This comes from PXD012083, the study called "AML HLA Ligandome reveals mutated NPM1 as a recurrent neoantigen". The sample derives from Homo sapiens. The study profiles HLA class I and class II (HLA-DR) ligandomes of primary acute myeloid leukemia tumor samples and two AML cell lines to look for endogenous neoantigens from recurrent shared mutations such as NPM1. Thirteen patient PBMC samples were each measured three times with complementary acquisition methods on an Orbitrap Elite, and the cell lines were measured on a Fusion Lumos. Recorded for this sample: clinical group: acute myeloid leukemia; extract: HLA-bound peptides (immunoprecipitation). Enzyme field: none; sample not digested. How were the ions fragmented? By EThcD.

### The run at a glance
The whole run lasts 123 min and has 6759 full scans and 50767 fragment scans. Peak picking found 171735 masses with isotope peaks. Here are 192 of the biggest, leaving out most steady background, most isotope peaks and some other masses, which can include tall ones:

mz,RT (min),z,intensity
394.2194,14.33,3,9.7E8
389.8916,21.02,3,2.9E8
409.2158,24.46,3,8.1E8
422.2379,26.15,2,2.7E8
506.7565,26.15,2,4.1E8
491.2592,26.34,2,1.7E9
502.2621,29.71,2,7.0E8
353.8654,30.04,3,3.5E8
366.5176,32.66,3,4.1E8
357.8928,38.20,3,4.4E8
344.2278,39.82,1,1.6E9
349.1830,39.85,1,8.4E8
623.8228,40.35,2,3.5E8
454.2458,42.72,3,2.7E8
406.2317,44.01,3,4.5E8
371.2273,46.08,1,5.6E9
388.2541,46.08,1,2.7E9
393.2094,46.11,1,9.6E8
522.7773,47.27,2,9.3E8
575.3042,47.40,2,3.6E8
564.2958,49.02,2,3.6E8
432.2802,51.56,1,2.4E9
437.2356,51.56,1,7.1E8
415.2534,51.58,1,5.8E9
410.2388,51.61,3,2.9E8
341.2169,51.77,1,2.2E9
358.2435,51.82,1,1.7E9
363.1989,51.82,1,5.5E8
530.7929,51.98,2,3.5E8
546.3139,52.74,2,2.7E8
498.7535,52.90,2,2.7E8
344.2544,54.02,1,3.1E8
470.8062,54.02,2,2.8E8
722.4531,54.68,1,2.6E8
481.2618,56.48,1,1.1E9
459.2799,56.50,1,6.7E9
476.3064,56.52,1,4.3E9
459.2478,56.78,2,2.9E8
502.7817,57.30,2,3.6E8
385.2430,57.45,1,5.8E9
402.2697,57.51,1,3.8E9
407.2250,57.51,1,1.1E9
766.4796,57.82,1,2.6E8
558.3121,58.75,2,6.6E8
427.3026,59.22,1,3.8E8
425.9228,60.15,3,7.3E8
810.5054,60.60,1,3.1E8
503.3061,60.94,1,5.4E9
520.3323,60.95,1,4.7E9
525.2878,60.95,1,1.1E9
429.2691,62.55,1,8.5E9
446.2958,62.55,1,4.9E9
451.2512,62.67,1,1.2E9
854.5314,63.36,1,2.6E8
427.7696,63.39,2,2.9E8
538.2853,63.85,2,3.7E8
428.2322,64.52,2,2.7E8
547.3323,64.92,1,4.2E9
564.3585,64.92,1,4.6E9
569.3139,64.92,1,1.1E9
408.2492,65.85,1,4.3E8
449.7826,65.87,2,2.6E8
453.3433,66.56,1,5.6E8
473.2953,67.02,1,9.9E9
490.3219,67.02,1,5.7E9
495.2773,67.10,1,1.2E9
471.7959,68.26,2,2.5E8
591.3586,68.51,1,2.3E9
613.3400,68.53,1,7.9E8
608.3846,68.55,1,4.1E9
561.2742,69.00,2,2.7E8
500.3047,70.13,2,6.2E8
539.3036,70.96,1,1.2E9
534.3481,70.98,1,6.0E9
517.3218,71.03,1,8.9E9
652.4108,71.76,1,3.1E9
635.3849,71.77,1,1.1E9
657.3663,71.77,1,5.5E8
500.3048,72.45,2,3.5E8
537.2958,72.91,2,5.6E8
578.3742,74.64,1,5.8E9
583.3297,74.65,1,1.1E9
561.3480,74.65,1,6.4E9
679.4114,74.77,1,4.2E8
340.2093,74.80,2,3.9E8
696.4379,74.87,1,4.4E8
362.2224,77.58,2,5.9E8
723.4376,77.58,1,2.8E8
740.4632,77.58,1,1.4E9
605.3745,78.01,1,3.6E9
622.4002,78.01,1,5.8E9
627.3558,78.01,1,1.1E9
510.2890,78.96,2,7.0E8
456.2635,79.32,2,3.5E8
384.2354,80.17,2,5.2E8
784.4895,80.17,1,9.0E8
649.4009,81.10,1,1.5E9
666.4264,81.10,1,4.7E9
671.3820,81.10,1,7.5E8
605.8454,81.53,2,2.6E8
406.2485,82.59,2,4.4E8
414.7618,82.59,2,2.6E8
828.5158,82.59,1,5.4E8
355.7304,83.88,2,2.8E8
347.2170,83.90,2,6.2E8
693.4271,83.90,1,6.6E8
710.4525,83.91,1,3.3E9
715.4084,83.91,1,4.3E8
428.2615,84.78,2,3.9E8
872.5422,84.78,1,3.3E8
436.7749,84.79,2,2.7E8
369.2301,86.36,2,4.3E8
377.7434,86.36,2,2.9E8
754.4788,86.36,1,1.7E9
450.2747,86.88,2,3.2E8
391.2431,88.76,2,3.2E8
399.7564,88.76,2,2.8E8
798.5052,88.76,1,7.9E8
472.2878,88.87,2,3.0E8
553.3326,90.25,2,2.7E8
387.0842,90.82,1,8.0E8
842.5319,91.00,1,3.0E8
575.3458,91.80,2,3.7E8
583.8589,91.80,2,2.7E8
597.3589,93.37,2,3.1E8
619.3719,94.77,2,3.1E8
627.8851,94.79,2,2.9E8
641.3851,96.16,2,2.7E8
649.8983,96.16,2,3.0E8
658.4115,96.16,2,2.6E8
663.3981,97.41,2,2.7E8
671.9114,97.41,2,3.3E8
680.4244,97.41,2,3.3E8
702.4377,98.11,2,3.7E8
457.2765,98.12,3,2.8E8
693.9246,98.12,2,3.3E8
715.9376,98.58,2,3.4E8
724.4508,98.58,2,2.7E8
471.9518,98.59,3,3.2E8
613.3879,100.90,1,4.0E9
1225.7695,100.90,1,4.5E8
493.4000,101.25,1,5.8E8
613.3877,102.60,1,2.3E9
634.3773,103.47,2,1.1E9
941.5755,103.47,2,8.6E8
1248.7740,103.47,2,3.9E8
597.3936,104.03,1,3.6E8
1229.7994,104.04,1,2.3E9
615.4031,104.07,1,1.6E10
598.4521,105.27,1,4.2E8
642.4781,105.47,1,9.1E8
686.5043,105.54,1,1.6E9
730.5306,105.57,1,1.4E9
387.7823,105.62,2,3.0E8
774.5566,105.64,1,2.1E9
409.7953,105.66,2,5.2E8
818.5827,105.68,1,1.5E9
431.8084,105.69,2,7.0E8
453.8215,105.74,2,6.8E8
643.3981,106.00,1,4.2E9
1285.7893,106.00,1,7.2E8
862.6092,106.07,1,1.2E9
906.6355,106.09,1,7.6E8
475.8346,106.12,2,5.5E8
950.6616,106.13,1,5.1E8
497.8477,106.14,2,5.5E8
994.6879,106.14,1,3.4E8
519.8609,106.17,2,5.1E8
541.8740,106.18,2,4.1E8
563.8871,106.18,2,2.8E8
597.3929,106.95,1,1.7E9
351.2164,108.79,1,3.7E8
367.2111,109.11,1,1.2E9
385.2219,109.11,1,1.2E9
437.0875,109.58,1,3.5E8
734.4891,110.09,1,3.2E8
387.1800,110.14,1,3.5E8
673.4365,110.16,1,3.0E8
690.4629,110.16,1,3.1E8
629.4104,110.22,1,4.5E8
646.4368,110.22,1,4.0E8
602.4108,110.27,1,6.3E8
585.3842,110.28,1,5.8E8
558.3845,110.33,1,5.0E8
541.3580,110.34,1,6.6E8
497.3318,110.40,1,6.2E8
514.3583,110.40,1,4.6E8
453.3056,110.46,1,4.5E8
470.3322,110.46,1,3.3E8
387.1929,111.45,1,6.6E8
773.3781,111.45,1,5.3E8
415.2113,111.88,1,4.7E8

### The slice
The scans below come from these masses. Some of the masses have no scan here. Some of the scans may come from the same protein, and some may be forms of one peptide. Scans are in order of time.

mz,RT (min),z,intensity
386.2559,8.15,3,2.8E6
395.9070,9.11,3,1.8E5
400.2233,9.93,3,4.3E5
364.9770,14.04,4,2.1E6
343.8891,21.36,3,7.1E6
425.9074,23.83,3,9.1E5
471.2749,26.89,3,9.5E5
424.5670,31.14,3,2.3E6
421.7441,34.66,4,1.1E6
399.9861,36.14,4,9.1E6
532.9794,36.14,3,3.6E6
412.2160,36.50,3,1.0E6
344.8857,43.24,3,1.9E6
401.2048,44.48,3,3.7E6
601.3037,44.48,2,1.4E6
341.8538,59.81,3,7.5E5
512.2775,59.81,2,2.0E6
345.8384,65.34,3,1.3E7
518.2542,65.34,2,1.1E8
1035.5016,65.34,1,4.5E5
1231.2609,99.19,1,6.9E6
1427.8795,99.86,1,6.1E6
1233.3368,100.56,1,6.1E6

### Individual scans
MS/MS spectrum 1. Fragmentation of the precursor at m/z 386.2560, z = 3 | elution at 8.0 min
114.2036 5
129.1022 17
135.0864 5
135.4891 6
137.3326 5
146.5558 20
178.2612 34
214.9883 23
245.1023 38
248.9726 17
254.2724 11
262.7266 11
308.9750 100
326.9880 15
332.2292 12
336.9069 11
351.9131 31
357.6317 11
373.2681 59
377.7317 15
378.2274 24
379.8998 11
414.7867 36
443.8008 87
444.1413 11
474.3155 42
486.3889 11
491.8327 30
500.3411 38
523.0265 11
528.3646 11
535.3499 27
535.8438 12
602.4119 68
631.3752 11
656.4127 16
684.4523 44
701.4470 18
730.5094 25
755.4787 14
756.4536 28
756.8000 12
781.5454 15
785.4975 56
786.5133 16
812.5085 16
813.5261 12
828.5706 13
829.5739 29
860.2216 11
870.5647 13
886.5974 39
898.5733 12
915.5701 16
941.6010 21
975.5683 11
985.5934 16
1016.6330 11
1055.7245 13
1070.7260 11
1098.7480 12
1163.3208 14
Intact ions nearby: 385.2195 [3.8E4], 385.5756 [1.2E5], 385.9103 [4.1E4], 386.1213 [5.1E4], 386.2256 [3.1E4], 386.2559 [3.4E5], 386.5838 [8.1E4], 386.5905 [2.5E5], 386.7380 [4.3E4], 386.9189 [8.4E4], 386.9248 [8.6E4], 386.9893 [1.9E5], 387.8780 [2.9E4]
Ions assigned:
  684.45 z7
  785.50 z8
  941.60 z9
  535.35 z10^2
  491.83 b9^2
  373.27 c3
  474.32 c4
  602.41 c5
  730.51 c6
  829.57 c7
  886.60 c8
  443.80 c8^2
  500.34 c9^2
  1098.75 c10
  786.51 z8+H
  828.57 c7-H
ID: AKRTKKVGIVG, 99%
From: Large ribosomal subunit protein eL43 (RPL37A, P61513)

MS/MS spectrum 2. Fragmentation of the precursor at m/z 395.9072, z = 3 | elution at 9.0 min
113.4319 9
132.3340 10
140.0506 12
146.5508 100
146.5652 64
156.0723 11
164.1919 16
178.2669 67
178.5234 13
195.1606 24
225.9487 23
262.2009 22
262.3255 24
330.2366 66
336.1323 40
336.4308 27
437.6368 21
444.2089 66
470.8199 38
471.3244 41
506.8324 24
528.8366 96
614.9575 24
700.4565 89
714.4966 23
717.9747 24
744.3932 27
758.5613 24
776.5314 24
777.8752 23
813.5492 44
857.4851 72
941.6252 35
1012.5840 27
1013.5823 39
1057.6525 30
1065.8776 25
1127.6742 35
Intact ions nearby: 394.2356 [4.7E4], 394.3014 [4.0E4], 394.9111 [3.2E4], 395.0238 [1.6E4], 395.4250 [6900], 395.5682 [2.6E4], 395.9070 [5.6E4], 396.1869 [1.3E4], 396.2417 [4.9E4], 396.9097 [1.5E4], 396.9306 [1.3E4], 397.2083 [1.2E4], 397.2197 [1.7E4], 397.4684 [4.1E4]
Ions assigned:
  744.39 z6
  857.49 z7
  1013.58 z8
  330.24 c2
  700.46 c5
  813.55 c6
  941.63 c7
  471.32 c7^2
  528.84 c8^2
  1012.58 y8-NH3
ID: RRLKELKDQ, 99%
From: Large ribosomal subunit protein eL43 (RPL37A, P61513) (or a close relative)

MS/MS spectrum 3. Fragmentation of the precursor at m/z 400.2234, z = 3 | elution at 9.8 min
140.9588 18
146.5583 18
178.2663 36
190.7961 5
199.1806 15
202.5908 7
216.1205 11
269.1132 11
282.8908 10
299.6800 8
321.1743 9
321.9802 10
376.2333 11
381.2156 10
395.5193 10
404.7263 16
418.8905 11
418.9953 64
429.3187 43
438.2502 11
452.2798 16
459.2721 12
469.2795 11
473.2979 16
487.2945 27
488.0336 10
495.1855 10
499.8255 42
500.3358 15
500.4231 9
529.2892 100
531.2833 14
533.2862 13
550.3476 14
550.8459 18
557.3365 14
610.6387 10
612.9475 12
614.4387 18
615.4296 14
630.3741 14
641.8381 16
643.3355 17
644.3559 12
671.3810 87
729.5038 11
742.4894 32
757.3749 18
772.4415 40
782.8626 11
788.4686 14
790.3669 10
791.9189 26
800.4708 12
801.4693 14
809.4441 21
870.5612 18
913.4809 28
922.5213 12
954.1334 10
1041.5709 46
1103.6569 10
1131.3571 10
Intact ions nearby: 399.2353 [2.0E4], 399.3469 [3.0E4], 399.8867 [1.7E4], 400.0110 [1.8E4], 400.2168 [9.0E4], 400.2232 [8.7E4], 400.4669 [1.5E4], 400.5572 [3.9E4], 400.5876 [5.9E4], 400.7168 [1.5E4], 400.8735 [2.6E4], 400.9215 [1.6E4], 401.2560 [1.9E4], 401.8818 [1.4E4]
Ions assigned:
  469.28 y7^2
  557.34 z4
  671.38 z5
  404.73 z6^2
  529.29 c4
  643.34 c5
  757.37 c6
  913.48 c7
  1041.57 c8
ID: FNIHNNRKR, 99%
From: Zinc finger RNA-binding protein (ZFR, Q96KR1)

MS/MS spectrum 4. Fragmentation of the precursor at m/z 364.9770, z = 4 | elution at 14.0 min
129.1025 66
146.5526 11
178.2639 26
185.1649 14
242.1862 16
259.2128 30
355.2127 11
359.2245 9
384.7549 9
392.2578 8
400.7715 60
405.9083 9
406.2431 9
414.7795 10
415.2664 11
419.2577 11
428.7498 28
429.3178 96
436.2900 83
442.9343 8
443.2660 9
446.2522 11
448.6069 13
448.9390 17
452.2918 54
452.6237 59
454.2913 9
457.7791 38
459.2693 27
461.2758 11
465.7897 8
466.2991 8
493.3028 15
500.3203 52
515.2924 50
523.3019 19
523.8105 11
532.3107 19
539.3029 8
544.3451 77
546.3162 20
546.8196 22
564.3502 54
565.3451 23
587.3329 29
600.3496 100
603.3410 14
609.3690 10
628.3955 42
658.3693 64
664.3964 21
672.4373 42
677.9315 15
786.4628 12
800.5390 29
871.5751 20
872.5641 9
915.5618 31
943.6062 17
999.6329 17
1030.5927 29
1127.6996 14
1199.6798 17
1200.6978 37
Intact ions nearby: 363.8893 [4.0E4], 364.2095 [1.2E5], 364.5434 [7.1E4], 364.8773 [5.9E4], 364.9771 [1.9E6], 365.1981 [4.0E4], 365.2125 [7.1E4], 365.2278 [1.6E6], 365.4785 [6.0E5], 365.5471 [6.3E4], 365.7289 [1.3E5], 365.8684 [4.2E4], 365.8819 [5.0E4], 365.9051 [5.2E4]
Ions assigned: no assignments
ID: not identified

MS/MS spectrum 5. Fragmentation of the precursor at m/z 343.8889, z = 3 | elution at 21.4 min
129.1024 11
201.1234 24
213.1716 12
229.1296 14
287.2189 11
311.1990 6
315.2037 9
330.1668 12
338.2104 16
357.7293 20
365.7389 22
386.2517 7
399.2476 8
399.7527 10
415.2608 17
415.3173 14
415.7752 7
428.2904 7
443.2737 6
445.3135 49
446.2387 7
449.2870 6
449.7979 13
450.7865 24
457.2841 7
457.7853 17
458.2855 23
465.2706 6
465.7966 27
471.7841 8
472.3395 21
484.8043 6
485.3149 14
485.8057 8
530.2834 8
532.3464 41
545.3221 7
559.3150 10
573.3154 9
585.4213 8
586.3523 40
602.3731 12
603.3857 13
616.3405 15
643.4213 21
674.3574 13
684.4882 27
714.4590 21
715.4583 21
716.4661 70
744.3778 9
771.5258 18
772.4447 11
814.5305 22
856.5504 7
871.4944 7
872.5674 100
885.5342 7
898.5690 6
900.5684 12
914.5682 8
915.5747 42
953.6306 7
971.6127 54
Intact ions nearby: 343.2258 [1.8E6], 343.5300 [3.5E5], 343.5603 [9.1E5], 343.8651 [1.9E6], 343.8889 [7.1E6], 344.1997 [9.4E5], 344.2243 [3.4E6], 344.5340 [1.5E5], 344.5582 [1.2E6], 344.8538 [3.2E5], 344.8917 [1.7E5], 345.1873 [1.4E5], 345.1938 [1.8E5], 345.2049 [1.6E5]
Ions assigned:
  602.37 y5
  365.74 y6^2
  465.80 y8^2
  315.20 z2
  714.46 z6
  357.73 z6^2
  914.57 z8
  457.79 z8^2
  201.12 b2
  428.29 b4
  586.35 b6
  445.31 c4
  532.35 c5
  603.39 c6
  716.47 c7
  872.57 c8
  457.28 y8-NH3^2
  715.46 z6+H
  814.53 z7+H
  915.57 z8+H
  338.21 precursor-NH3^3
ID: VTVKSAIRR, 99%
From: Large ribosomal subunit protein eL43 (RPL37A, P61513)

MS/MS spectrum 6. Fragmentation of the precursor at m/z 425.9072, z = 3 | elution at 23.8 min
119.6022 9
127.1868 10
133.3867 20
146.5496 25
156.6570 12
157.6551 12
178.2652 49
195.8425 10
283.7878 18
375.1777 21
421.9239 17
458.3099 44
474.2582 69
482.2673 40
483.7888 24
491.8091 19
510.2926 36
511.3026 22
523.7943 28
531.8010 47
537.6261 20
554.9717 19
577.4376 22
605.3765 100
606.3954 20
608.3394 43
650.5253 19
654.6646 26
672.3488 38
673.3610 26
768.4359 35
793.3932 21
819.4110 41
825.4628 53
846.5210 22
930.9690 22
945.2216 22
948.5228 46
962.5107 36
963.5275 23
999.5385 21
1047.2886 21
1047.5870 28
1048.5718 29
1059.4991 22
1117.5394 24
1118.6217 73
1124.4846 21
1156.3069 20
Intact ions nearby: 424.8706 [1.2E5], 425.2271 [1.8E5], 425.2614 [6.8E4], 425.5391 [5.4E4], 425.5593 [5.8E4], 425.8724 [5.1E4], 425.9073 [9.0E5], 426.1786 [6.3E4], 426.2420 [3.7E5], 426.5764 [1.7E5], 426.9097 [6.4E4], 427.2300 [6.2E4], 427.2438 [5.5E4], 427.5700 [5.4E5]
Ions assigned:
  963.53 y7
  482.27 y7^2
  531.80 y8^2
  672.35 z5
  819.41 z6
  474.26 z7^2
  523.79 z8^2
  458.31 c4
  605.38 c5
  768.44 c6
  825.46 c7
  1118.62 c9
  510.29 z4+H
  948.52 z7+H
  1047.59 z8+H
ID: NVVKFYGHRR, 99%
From: Serine/threonine-protein kinase Chk1 (CHEK1, O14757)

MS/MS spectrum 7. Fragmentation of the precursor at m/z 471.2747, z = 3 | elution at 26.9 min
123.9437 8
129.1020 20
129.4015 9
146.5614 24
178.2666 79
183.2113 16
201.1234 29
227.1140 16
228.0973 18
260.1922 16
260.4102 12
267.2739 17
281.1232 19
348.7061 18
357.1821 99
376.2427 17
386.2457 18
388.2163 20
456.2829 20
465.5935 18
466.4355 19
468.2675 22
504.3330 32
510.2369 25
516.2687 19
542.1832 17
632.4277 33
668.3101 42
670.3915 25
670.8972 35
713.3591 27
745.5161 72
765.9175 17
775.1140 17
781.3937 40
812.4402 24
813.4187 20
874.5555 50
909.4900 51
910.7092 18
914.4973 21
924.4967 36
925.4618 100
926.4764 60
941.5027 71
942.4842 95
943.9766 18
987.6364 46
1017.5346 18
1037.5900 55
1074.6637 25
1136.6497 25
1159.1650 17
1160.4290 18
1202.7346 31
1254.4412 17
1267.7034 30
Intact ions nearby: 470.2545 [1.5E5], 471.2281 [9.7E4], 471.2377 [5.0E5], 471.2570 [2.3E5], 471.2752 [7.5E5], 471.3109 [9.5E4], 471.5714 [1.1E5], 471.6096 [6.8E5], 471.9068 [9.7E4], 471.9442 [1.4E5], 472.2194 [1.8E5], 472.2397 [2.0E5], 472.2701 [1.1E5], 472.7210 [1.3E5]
Ions assigned:
  227.11 y2
  668.31 z6
  781.39 z7
  909.49 z8
  1037.59 z9
  1136.65 z10
  1267.70 z11
  376.24 c3
  504.33 c4
  632.43 c5
  745.52 c6
  874.56 c7
  987.64 c8
  1074.66 c9
  1202.73 c10
  670.39 c11^2
  465.59 precursor-NH3^3
  670.90 c11^2 iso1
ID: KMVKKIEISQHA, 99%
From: Large ribosomal subunit protein eL43 (RPL37A, P61513)

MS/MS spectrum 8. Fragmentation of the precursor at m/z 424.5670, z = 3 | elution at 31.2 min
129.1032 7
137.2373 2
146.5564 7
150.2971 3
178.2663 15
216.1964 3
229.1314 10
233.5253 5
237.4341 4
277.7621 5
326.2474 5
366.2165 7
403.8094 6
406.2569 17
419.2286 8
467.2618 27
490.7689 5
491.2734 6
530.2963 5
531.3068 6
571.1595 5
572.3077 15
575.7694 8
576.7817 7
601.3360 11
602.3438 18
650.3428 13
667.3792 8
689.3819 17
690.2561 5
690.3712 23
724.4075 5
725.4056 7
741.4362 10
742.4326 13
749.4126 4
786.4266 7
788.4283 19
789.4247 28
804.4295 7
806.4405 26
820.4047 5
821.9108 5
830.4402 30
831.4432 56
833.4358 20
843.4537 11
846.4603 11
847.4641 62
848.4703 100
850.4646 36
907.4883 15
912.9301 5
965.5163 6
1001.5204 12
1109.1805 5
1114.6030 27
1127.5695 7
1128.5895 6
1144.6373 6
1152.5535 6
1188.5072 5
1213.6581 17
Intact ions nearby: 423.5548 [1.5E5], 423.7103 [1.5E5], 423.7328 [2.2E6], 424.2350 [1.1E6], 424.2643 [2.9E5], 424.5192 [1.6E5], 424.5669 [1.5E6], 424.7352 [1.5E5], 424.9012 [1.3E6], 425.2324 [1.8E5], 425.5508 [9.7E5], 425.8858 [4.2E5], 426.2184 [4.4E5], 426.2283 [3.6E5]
Ions assigned:
  490.77 y9^2
  572.31 y10^2
  650.34 z6
  806.44 z7
  907.49 z8
  1127.57 z10
  366.22 c3
  467.26 c4
  786.43 c6
  843.45 c7
  1001.52 c9
  1114.60 c10
  965.52 z9+H
  1128.59 z10+H
ID: KYGTRYGASLR, 99%
From: Large ribosomal subunit protein eL43 (RPL37A, P61513)

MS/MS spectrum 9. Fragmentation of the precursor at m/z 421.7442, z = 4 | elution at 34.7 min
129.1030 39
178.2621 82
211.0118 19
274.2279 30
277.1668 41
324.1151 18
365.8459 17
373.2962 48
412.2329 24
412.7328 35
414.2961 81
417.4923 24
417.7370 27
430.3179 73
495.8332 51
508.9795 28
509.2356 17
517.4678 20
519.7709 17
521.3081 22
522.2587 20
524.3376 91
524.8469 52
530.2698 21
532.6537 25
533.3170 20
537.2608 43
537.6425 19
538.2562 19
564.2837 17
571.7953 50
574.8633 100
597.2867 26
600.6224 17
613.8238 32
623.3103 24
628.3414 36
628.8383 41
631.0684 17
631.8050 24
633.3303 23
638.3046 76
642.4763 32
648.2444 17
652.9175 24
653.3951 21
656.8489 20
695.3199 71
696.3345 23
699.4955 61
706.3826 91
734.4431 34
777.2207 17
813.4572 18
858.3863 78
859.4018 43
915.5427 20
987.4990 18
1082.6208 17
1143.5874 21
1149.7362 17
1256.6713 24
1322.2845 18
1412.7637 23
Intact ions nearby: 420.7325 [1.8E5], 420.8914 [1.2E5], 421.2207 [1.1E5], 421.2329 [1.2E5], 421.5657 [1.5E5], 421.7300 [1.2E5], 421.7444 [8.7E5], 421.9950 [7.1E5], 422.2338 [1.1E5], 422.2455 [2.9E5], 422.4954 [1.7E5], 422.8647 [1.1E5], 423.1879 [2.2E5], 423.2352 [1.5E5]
Ions assigned:
  530.27 y10^2
  537.26 z5
  638.30 z6
  695.32 z7
  858.39 z8
  522.26 z10^2
  571.80 z11^2
  628.34 z12^2
  656.85 z13^2
  706.38 z14^2
  129.10 b2^2
  274.23 c2
  373.30 c3
  430.32 c4
  642.48 c6
  699.50 c7
  414.30 c8^2
  495.83 c9^2
  524.34 c10^2
  574.86 c11^2
  652.92 c12^2
  734.44 c13^2
  508.98 c14^3
  532.65 c15^3
  696.33 z7+H
  859.40 z8+H
  987.50 z9+H
  1143.59 z11+H
  1256.67 z12+H
  1412.76 z14+H
  417.49 precursor-NH3^4
  628.84 z12^2 iso1
ID: KKVGIVGKYGTRYGAS, 99%
From: Large ribosomal subunit protein eL43 (RPL37A, P61513)

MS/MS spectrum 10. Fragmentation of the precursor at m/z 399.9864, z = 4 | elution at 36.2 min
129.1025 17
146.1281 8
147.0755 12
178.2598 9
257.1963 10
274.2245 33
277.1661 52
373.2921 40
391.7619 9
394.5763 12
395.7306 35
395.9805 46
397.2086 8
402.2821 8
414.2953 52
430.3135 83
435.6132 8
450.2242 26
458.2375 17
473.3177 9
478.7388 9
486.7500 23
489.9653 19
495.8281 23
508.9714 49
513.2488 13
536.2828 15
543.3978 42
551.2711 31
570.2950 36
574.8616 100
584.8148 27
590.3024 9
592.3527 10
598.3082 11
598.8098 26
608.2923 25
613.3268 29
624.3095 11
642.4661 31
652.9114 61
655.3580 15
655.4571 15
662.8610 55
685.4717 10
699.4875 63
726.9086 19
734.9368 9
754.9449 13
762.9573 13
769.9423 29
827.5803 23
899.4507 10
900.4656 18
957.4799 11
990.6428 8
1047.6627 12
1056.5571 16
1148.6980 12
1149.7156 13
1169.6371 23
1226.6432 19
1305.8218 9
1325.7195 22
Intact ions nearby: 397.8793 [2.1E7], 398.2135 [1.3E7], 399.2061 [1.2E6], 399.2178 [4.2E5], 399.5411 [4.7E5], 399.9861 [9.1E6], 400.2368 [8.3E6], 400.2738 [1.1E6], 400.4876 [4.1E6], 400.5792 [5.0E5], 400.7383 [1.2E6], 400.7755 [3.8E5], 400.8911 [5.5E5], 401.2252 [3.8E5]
Compared with scan 9, this peptide measures about 87.03 Da lighter. Recurring here: scan 9's c4, c6, c7, c8^2, c9^2, c11^2, c12^2 and c14^3. Shifted by that mass, divided by the ion's charge: scan 9's y10^2 to 486.75 (y9^2 here), z5 to 450.22 (z4 here), z6 to 551.27 (z5 here), z7 to 608.29 (z6 here), z10^2 to 478.74 (z9^2 here).
Ions assigned:
  147.08 y2
  624.31 y6
  458.24 y8^2
  486.75 y9^2
  536.28 y10^2
  450.22 z4
  551.27 z5
  608.29 z6
  899.45 z8
  478.74 z9^2
  584.81 z11^2
  613.33 z12^2
  662.86 z13^2
  726.91 z14^2
  257.20 b2
  129.10 b2^2
  146.13 c1
  274.22 c2
  373.29 c3
  430.31 c4
  543.40 c5
  642.47 c6
  699.49 c7
  827.58 c8
  414.30 c8^2
  990.64 c9
  495.83 c9^2
  1047.66 c10
  574.86 c11^2
  652.91 c12^2
  435.61 c12^3
  489.97 c13^3
  762.96 c14^2
  508.97 c14^3
  957.48 z9+H
  1169.64 z11+H
  1325.72 z13+H
  395.73 precursor-NH3^4
  395.98 precursor-NH3^4 iso1
ID: KKVGIVGKYGTRYGA, 99%
From: Large ribosomal subunit protein eL43 (RPL37A, P61513)

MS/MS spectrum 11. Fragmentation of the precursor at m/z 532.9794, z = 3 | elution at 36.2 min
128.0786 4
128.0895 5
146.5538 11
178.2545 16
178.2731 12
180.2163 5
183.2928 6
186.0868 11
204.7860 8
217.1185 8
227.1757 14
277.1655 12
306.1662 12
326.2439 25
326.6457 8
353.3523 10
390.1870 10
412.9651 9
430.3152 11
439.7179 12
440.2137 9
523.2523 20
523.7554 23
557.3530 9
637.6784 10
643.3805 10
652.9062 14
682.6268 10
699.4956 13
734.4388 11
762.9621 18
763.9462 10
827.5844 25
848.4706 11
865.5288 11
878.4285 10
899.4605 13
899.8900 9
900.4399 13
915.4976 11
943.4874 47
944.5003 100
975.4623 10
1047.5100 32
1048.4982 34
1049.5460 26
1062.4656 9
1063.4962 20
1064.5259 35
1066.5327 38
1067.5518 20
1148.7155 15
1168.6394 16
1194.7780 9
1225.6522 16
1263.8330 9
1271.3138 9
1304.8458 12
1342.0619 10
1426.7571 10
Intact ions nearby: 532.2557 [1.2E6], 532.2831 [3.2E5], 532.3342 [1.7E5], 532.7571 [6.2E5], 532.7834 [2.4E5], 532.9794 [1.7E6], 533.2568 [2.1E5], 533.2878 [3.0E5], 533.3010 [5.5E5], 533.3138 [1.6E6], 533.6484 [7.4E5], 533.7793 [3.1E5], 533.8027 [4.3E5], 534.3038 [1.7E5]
Same neutral mass as scan 10, at another charge and at about the same time. Shared peaks include that scan's c4, c7, c8, c12^2, c14^2 and z8.
Ions assigned:
  899.46 z8
  1168.64 z11
  1225.65 z12
  430.32 c4
  699.50 c7
  827.58 c8
  1148.72 c11
  652.91 c12^2
  734.44 c13^2
  762.96 c14^2
  557.35 b11-H2O^2
ID: KKVGIVGKYGTRYGA, 99%
From: Large ribosomal subunit protein eL43 (RPL37A, P61513)

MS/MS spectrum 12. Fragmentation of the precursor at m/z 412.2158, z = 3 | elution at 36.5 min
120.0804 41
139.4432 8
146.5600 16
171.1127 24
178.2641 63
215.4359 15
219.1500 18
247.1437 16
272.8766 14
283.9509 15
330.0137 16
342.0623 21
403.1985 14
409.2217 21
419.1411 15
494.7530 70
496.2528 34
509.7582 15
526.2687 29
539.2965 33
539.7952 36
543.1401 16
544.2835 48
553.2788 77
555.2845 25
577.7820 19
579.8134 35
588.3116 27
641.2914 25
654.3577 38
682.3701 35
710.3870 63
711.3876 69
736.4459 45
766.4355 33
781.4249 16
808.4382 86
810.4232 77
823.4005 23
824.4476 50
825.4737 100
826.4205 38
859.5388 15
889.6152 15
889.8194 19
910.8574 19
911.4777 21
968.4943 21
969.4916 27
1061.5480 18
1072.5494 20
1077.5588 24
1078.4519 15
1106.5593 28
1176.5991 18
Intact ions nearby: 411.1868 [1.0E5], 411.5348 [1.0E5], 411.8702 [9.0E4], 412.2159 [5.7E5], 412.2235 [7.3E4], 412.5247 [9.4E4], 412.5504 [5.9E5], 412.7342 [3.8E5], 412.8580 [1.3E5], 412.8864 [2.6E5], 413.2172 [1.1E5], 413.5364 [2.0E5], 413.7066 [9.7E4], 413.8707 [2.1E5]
Ions assigned:
  494.75 y8^2
  544.28 y9^2
  710.39 z6
  247.14 b2
  526.27 c4
  682.37 c5
  810.42 c6
  911.48 c7
  968.49 c8
  553.28 c9^2
  823.40 y7-H2O
  711.39 z6+H
  826.42 z7+H
  1072.55 z9+H
  219.15 a2
  120.08 imm(F)
ID: FVFDRQTGHK, 99%
From: Ubiquitin carboxyl-terminal hydrolase 48 (USP48, Q86UV5)

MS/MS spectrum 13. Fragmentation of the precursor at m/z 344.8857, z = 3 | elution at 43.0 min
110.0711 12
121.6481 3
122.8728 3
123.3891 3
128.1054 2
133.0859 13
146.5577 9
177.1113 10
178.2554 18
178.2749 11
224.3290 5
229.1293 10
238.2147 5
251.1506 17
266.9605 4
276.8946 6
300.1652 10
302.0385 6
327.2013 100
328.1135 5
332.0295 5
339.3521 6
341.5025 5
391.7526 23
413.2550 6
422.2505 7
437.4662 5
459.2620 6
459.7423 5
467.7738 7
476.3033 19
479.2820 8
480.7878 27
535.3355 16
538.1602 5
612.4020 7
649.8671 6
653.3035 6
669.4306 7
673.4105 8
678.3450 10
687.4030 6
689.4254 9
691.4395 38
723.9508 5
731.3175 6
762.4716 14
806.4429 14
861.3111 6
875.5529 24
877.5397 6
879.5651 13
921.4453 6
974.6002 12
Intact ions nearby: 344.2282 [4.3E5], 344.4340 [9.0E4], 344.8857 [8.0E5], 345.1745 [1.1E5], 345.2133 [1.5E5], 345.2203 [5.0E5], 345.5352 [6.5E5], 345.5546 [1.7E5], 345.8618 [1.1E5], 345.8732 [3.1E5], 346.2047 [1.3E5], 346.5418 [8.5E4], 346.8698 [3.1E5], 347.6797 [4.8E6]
Ions assigned:
  612.40 z5
  422.25 c3
  535.34 c4
  691.44 c5
  762.47 c6
  875.55 c7
ID: FRTLRALR, 98%
From: Sodium channel protein type 11 subunit alpha (SCN11A, Q9UI33)

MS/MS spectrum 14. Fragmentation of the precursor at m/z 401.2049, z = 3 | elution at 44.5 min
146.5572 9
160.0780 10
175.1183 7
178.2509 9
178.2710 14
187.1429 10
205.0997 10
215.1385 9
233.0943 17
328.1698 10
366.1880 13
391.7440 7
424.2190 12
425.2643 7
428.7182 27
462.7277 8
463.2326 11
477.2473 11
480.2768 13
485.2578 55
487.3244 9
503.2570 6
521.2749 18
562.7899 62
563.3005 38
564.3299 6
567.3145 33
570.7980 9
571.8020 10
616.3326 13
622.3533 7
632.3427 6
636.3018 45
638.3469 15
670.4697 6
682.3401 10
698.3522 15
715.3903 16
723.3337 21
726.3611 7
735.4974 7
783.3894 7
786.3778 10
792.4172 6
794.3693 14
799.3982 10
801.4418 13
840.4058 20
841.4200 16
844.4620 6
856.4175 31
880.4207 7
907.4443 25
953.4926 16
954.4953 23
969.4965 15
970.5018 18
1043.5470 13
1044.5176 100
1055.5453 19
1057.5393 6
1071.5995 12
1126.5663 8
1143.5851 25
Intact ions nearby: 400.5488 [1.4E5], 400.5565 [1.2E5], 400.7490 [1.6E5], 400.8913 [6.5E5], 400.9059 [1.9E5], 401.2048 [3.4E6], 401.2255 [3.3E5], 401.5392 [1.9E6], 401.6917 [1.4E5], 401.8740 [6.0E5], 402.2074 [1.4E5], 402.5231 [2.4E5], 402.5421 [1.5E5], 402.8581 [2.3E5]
Ions assigned:
  175.12 y1
  425.26 y3
  698.35 y6
  799.40 y7
  856.42 y8
  428.72 y8^2
  969.50 y9
  485.26 y9^2
  480.28 z4
  567.31 z5
  682.34 z6
  783.39 z7
  840.41 z8
  953.49 z9
  477.25 z9^2
  233.09 b2
  521.27 c5
  636.30 c6
  723.33 c7
  794.37 c8
  907.44 c9
  1044.52 c10
  954.50 z9+H
  1055.55 z10+H
  328.17 b3-H2O
  205.10 a2
  187.14 internal-TI-CO
  215.14 internal-TI
  970.50 y9 iso1
ID: MTIGTDSALHR, 99%
From: ATP-dependent 6-phosphofructokinase, liver type (PFKL, P17858) (or a close relative)

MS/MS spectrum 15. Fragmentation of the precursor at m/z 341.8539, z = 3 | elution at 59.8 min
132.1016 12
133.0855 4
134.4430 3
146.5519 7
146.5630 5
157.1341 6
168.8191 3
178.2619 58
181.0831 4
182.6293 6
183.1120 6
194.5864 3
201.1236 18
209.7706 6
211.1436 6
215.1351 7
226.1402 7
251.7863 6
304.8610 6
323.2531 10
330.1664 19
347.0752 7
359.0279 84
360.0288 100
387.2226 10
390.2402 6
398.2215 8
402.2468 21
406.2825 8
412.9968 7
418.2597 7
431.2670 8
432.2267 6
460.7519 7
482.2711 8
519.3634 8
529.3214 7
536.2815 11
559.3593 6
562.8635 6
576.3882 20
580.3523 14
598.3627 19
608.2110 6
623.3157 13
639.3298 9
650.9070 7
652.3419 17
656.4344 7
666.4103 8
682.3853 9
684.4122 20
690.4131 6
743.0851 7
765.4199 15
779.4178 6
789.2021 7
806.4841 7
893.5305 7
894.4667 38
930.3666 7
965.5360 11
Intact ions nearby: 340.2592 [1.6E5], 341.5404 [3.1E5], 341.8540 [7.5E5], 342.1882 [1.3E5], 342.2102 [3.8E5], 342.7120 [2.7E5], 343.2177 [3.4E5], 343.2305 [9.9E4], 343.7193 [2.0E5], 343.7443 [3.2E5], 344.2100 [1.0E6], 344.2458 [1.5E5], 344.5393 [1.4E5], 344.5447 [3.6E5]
Ions assigned:
  639.33 y5
  398.22 y6^2
  536.28 z4
  623.32 z5
  779.42 z6
  402.25 c3
  652.34 c5
  765.42 c6
  894.47 c7
  201.12 a2
ID: DIRSYLEK, 99%
From: 26S proteasome non-ATPase regulatory subunit 7 (PSMD7, P51665)

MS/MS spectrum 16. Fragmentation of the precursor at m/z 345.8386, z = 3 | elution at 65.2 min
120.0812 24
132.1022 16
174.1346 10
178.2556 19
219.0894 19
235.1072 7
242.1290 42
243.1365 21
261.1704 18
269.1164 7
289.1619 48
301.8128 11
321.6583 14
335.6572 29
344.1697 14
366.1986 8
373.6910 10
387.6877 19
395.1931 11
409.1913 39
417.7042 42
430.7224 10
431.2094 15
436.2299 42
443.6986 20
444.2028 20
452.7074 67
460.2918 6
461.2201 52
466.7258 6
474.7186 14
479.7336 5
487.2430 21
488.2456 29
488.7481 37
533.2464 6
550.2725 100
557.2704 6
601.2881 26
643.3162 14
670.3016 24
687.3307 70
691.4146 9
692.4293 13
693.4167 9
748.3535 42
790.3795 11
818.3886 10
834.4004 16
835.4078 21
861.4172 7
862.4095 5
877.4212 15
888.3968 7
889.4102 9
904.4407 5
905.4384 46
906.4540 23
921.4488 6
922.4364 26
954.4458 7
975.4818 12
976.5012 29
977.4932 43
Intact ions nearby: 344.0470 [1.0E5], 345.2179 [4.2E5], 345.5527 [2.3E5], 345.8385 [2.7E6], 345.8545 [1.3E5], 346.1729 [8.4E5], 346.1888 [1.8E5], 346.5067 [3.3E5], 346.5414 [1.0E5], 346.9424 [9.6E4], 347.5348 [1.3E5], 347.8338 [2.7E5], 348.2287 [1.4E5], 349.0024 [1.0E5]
Ions assigned:
  132.10 y1
  366.20 y3
  487.24 z4
  601.29 z5
  748.35 z6
  533.25 b4
  670.30 b5
  335.66 b5^2
  409.19 b6^2
  452.71 b7^2
  289.16 c2
  436.23 c3
  550.27 c4
  687.33 c5
  344.17 c5^2
  834.40 c6
  417.70 c6^2
  461.22 c7^2
  443.70 b7-H2O^2
  235.11 internal-FS
  120.08 imm(F)
  444.20 b7-H2O^2 iso1
ID: DRFNHFSL, 99%
From: Glucose-6-phosphate isomerase (GPI, P06744)

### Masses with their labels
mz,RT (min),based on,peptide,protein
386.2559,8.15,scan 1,AKRTKKVGIVG,RPL37A
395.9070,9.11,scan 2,RRLKELKDQ,RPL37A (or a close relative)
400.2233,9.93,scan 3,FNIHNNRKR,ZFR
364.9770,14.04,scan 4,unknown,-
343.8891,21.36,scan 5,VTVKSAIRR,RPL37A
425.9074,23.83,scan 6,NVVKFYGHRR,CHEK1
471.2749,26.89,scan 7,KMVKKIEISQHA,RPL37A
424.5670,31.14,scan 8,KYGTRYGASLR,RPL37A
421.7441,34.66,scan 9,KKVGIVGKYGTRYGAS,RPL37A
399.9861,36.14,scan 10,KKVGIVGKYGTRYGA,RPL37A
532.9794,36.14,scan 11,KKVGIVGKYGTRYGA,RPL37A
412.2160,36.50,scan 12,FVFDRQTGHK,USP48
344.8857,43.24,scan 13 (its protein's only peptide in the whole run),FRTLRALR,SCN11A (rests on one peptide)
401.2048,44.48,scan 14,MTIGTDSALHR,PFKL (or a close relative)
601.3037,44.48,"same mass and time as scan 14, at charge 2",MTIGTDSALHR,PFKL (or a close relative)
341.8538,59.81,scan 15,DIRSYLEK,PSMD7
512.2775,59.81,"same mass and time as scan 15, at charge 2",DIRSYLEK,PSMD7
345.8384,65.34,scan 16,DRFNHFSL,GPI
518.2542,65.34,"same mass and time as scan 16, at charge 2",DRFNHFSL,GPI
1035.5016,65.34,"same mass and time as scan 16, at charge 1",DRFNHFSL,GPI
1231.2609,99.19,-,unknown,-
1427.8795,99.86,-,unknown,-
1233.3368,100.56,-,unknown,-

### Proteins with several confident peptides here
- Scans 1, 2, 5, 7, 8, 9, 10 and 11: 7 peptides of Large ribosomal subunit protein eL43 (RPL37A, P61513). These scans cover residues 2-35 and 77-92 of its 92 residues. 1 of the peptides could also come from a close relative.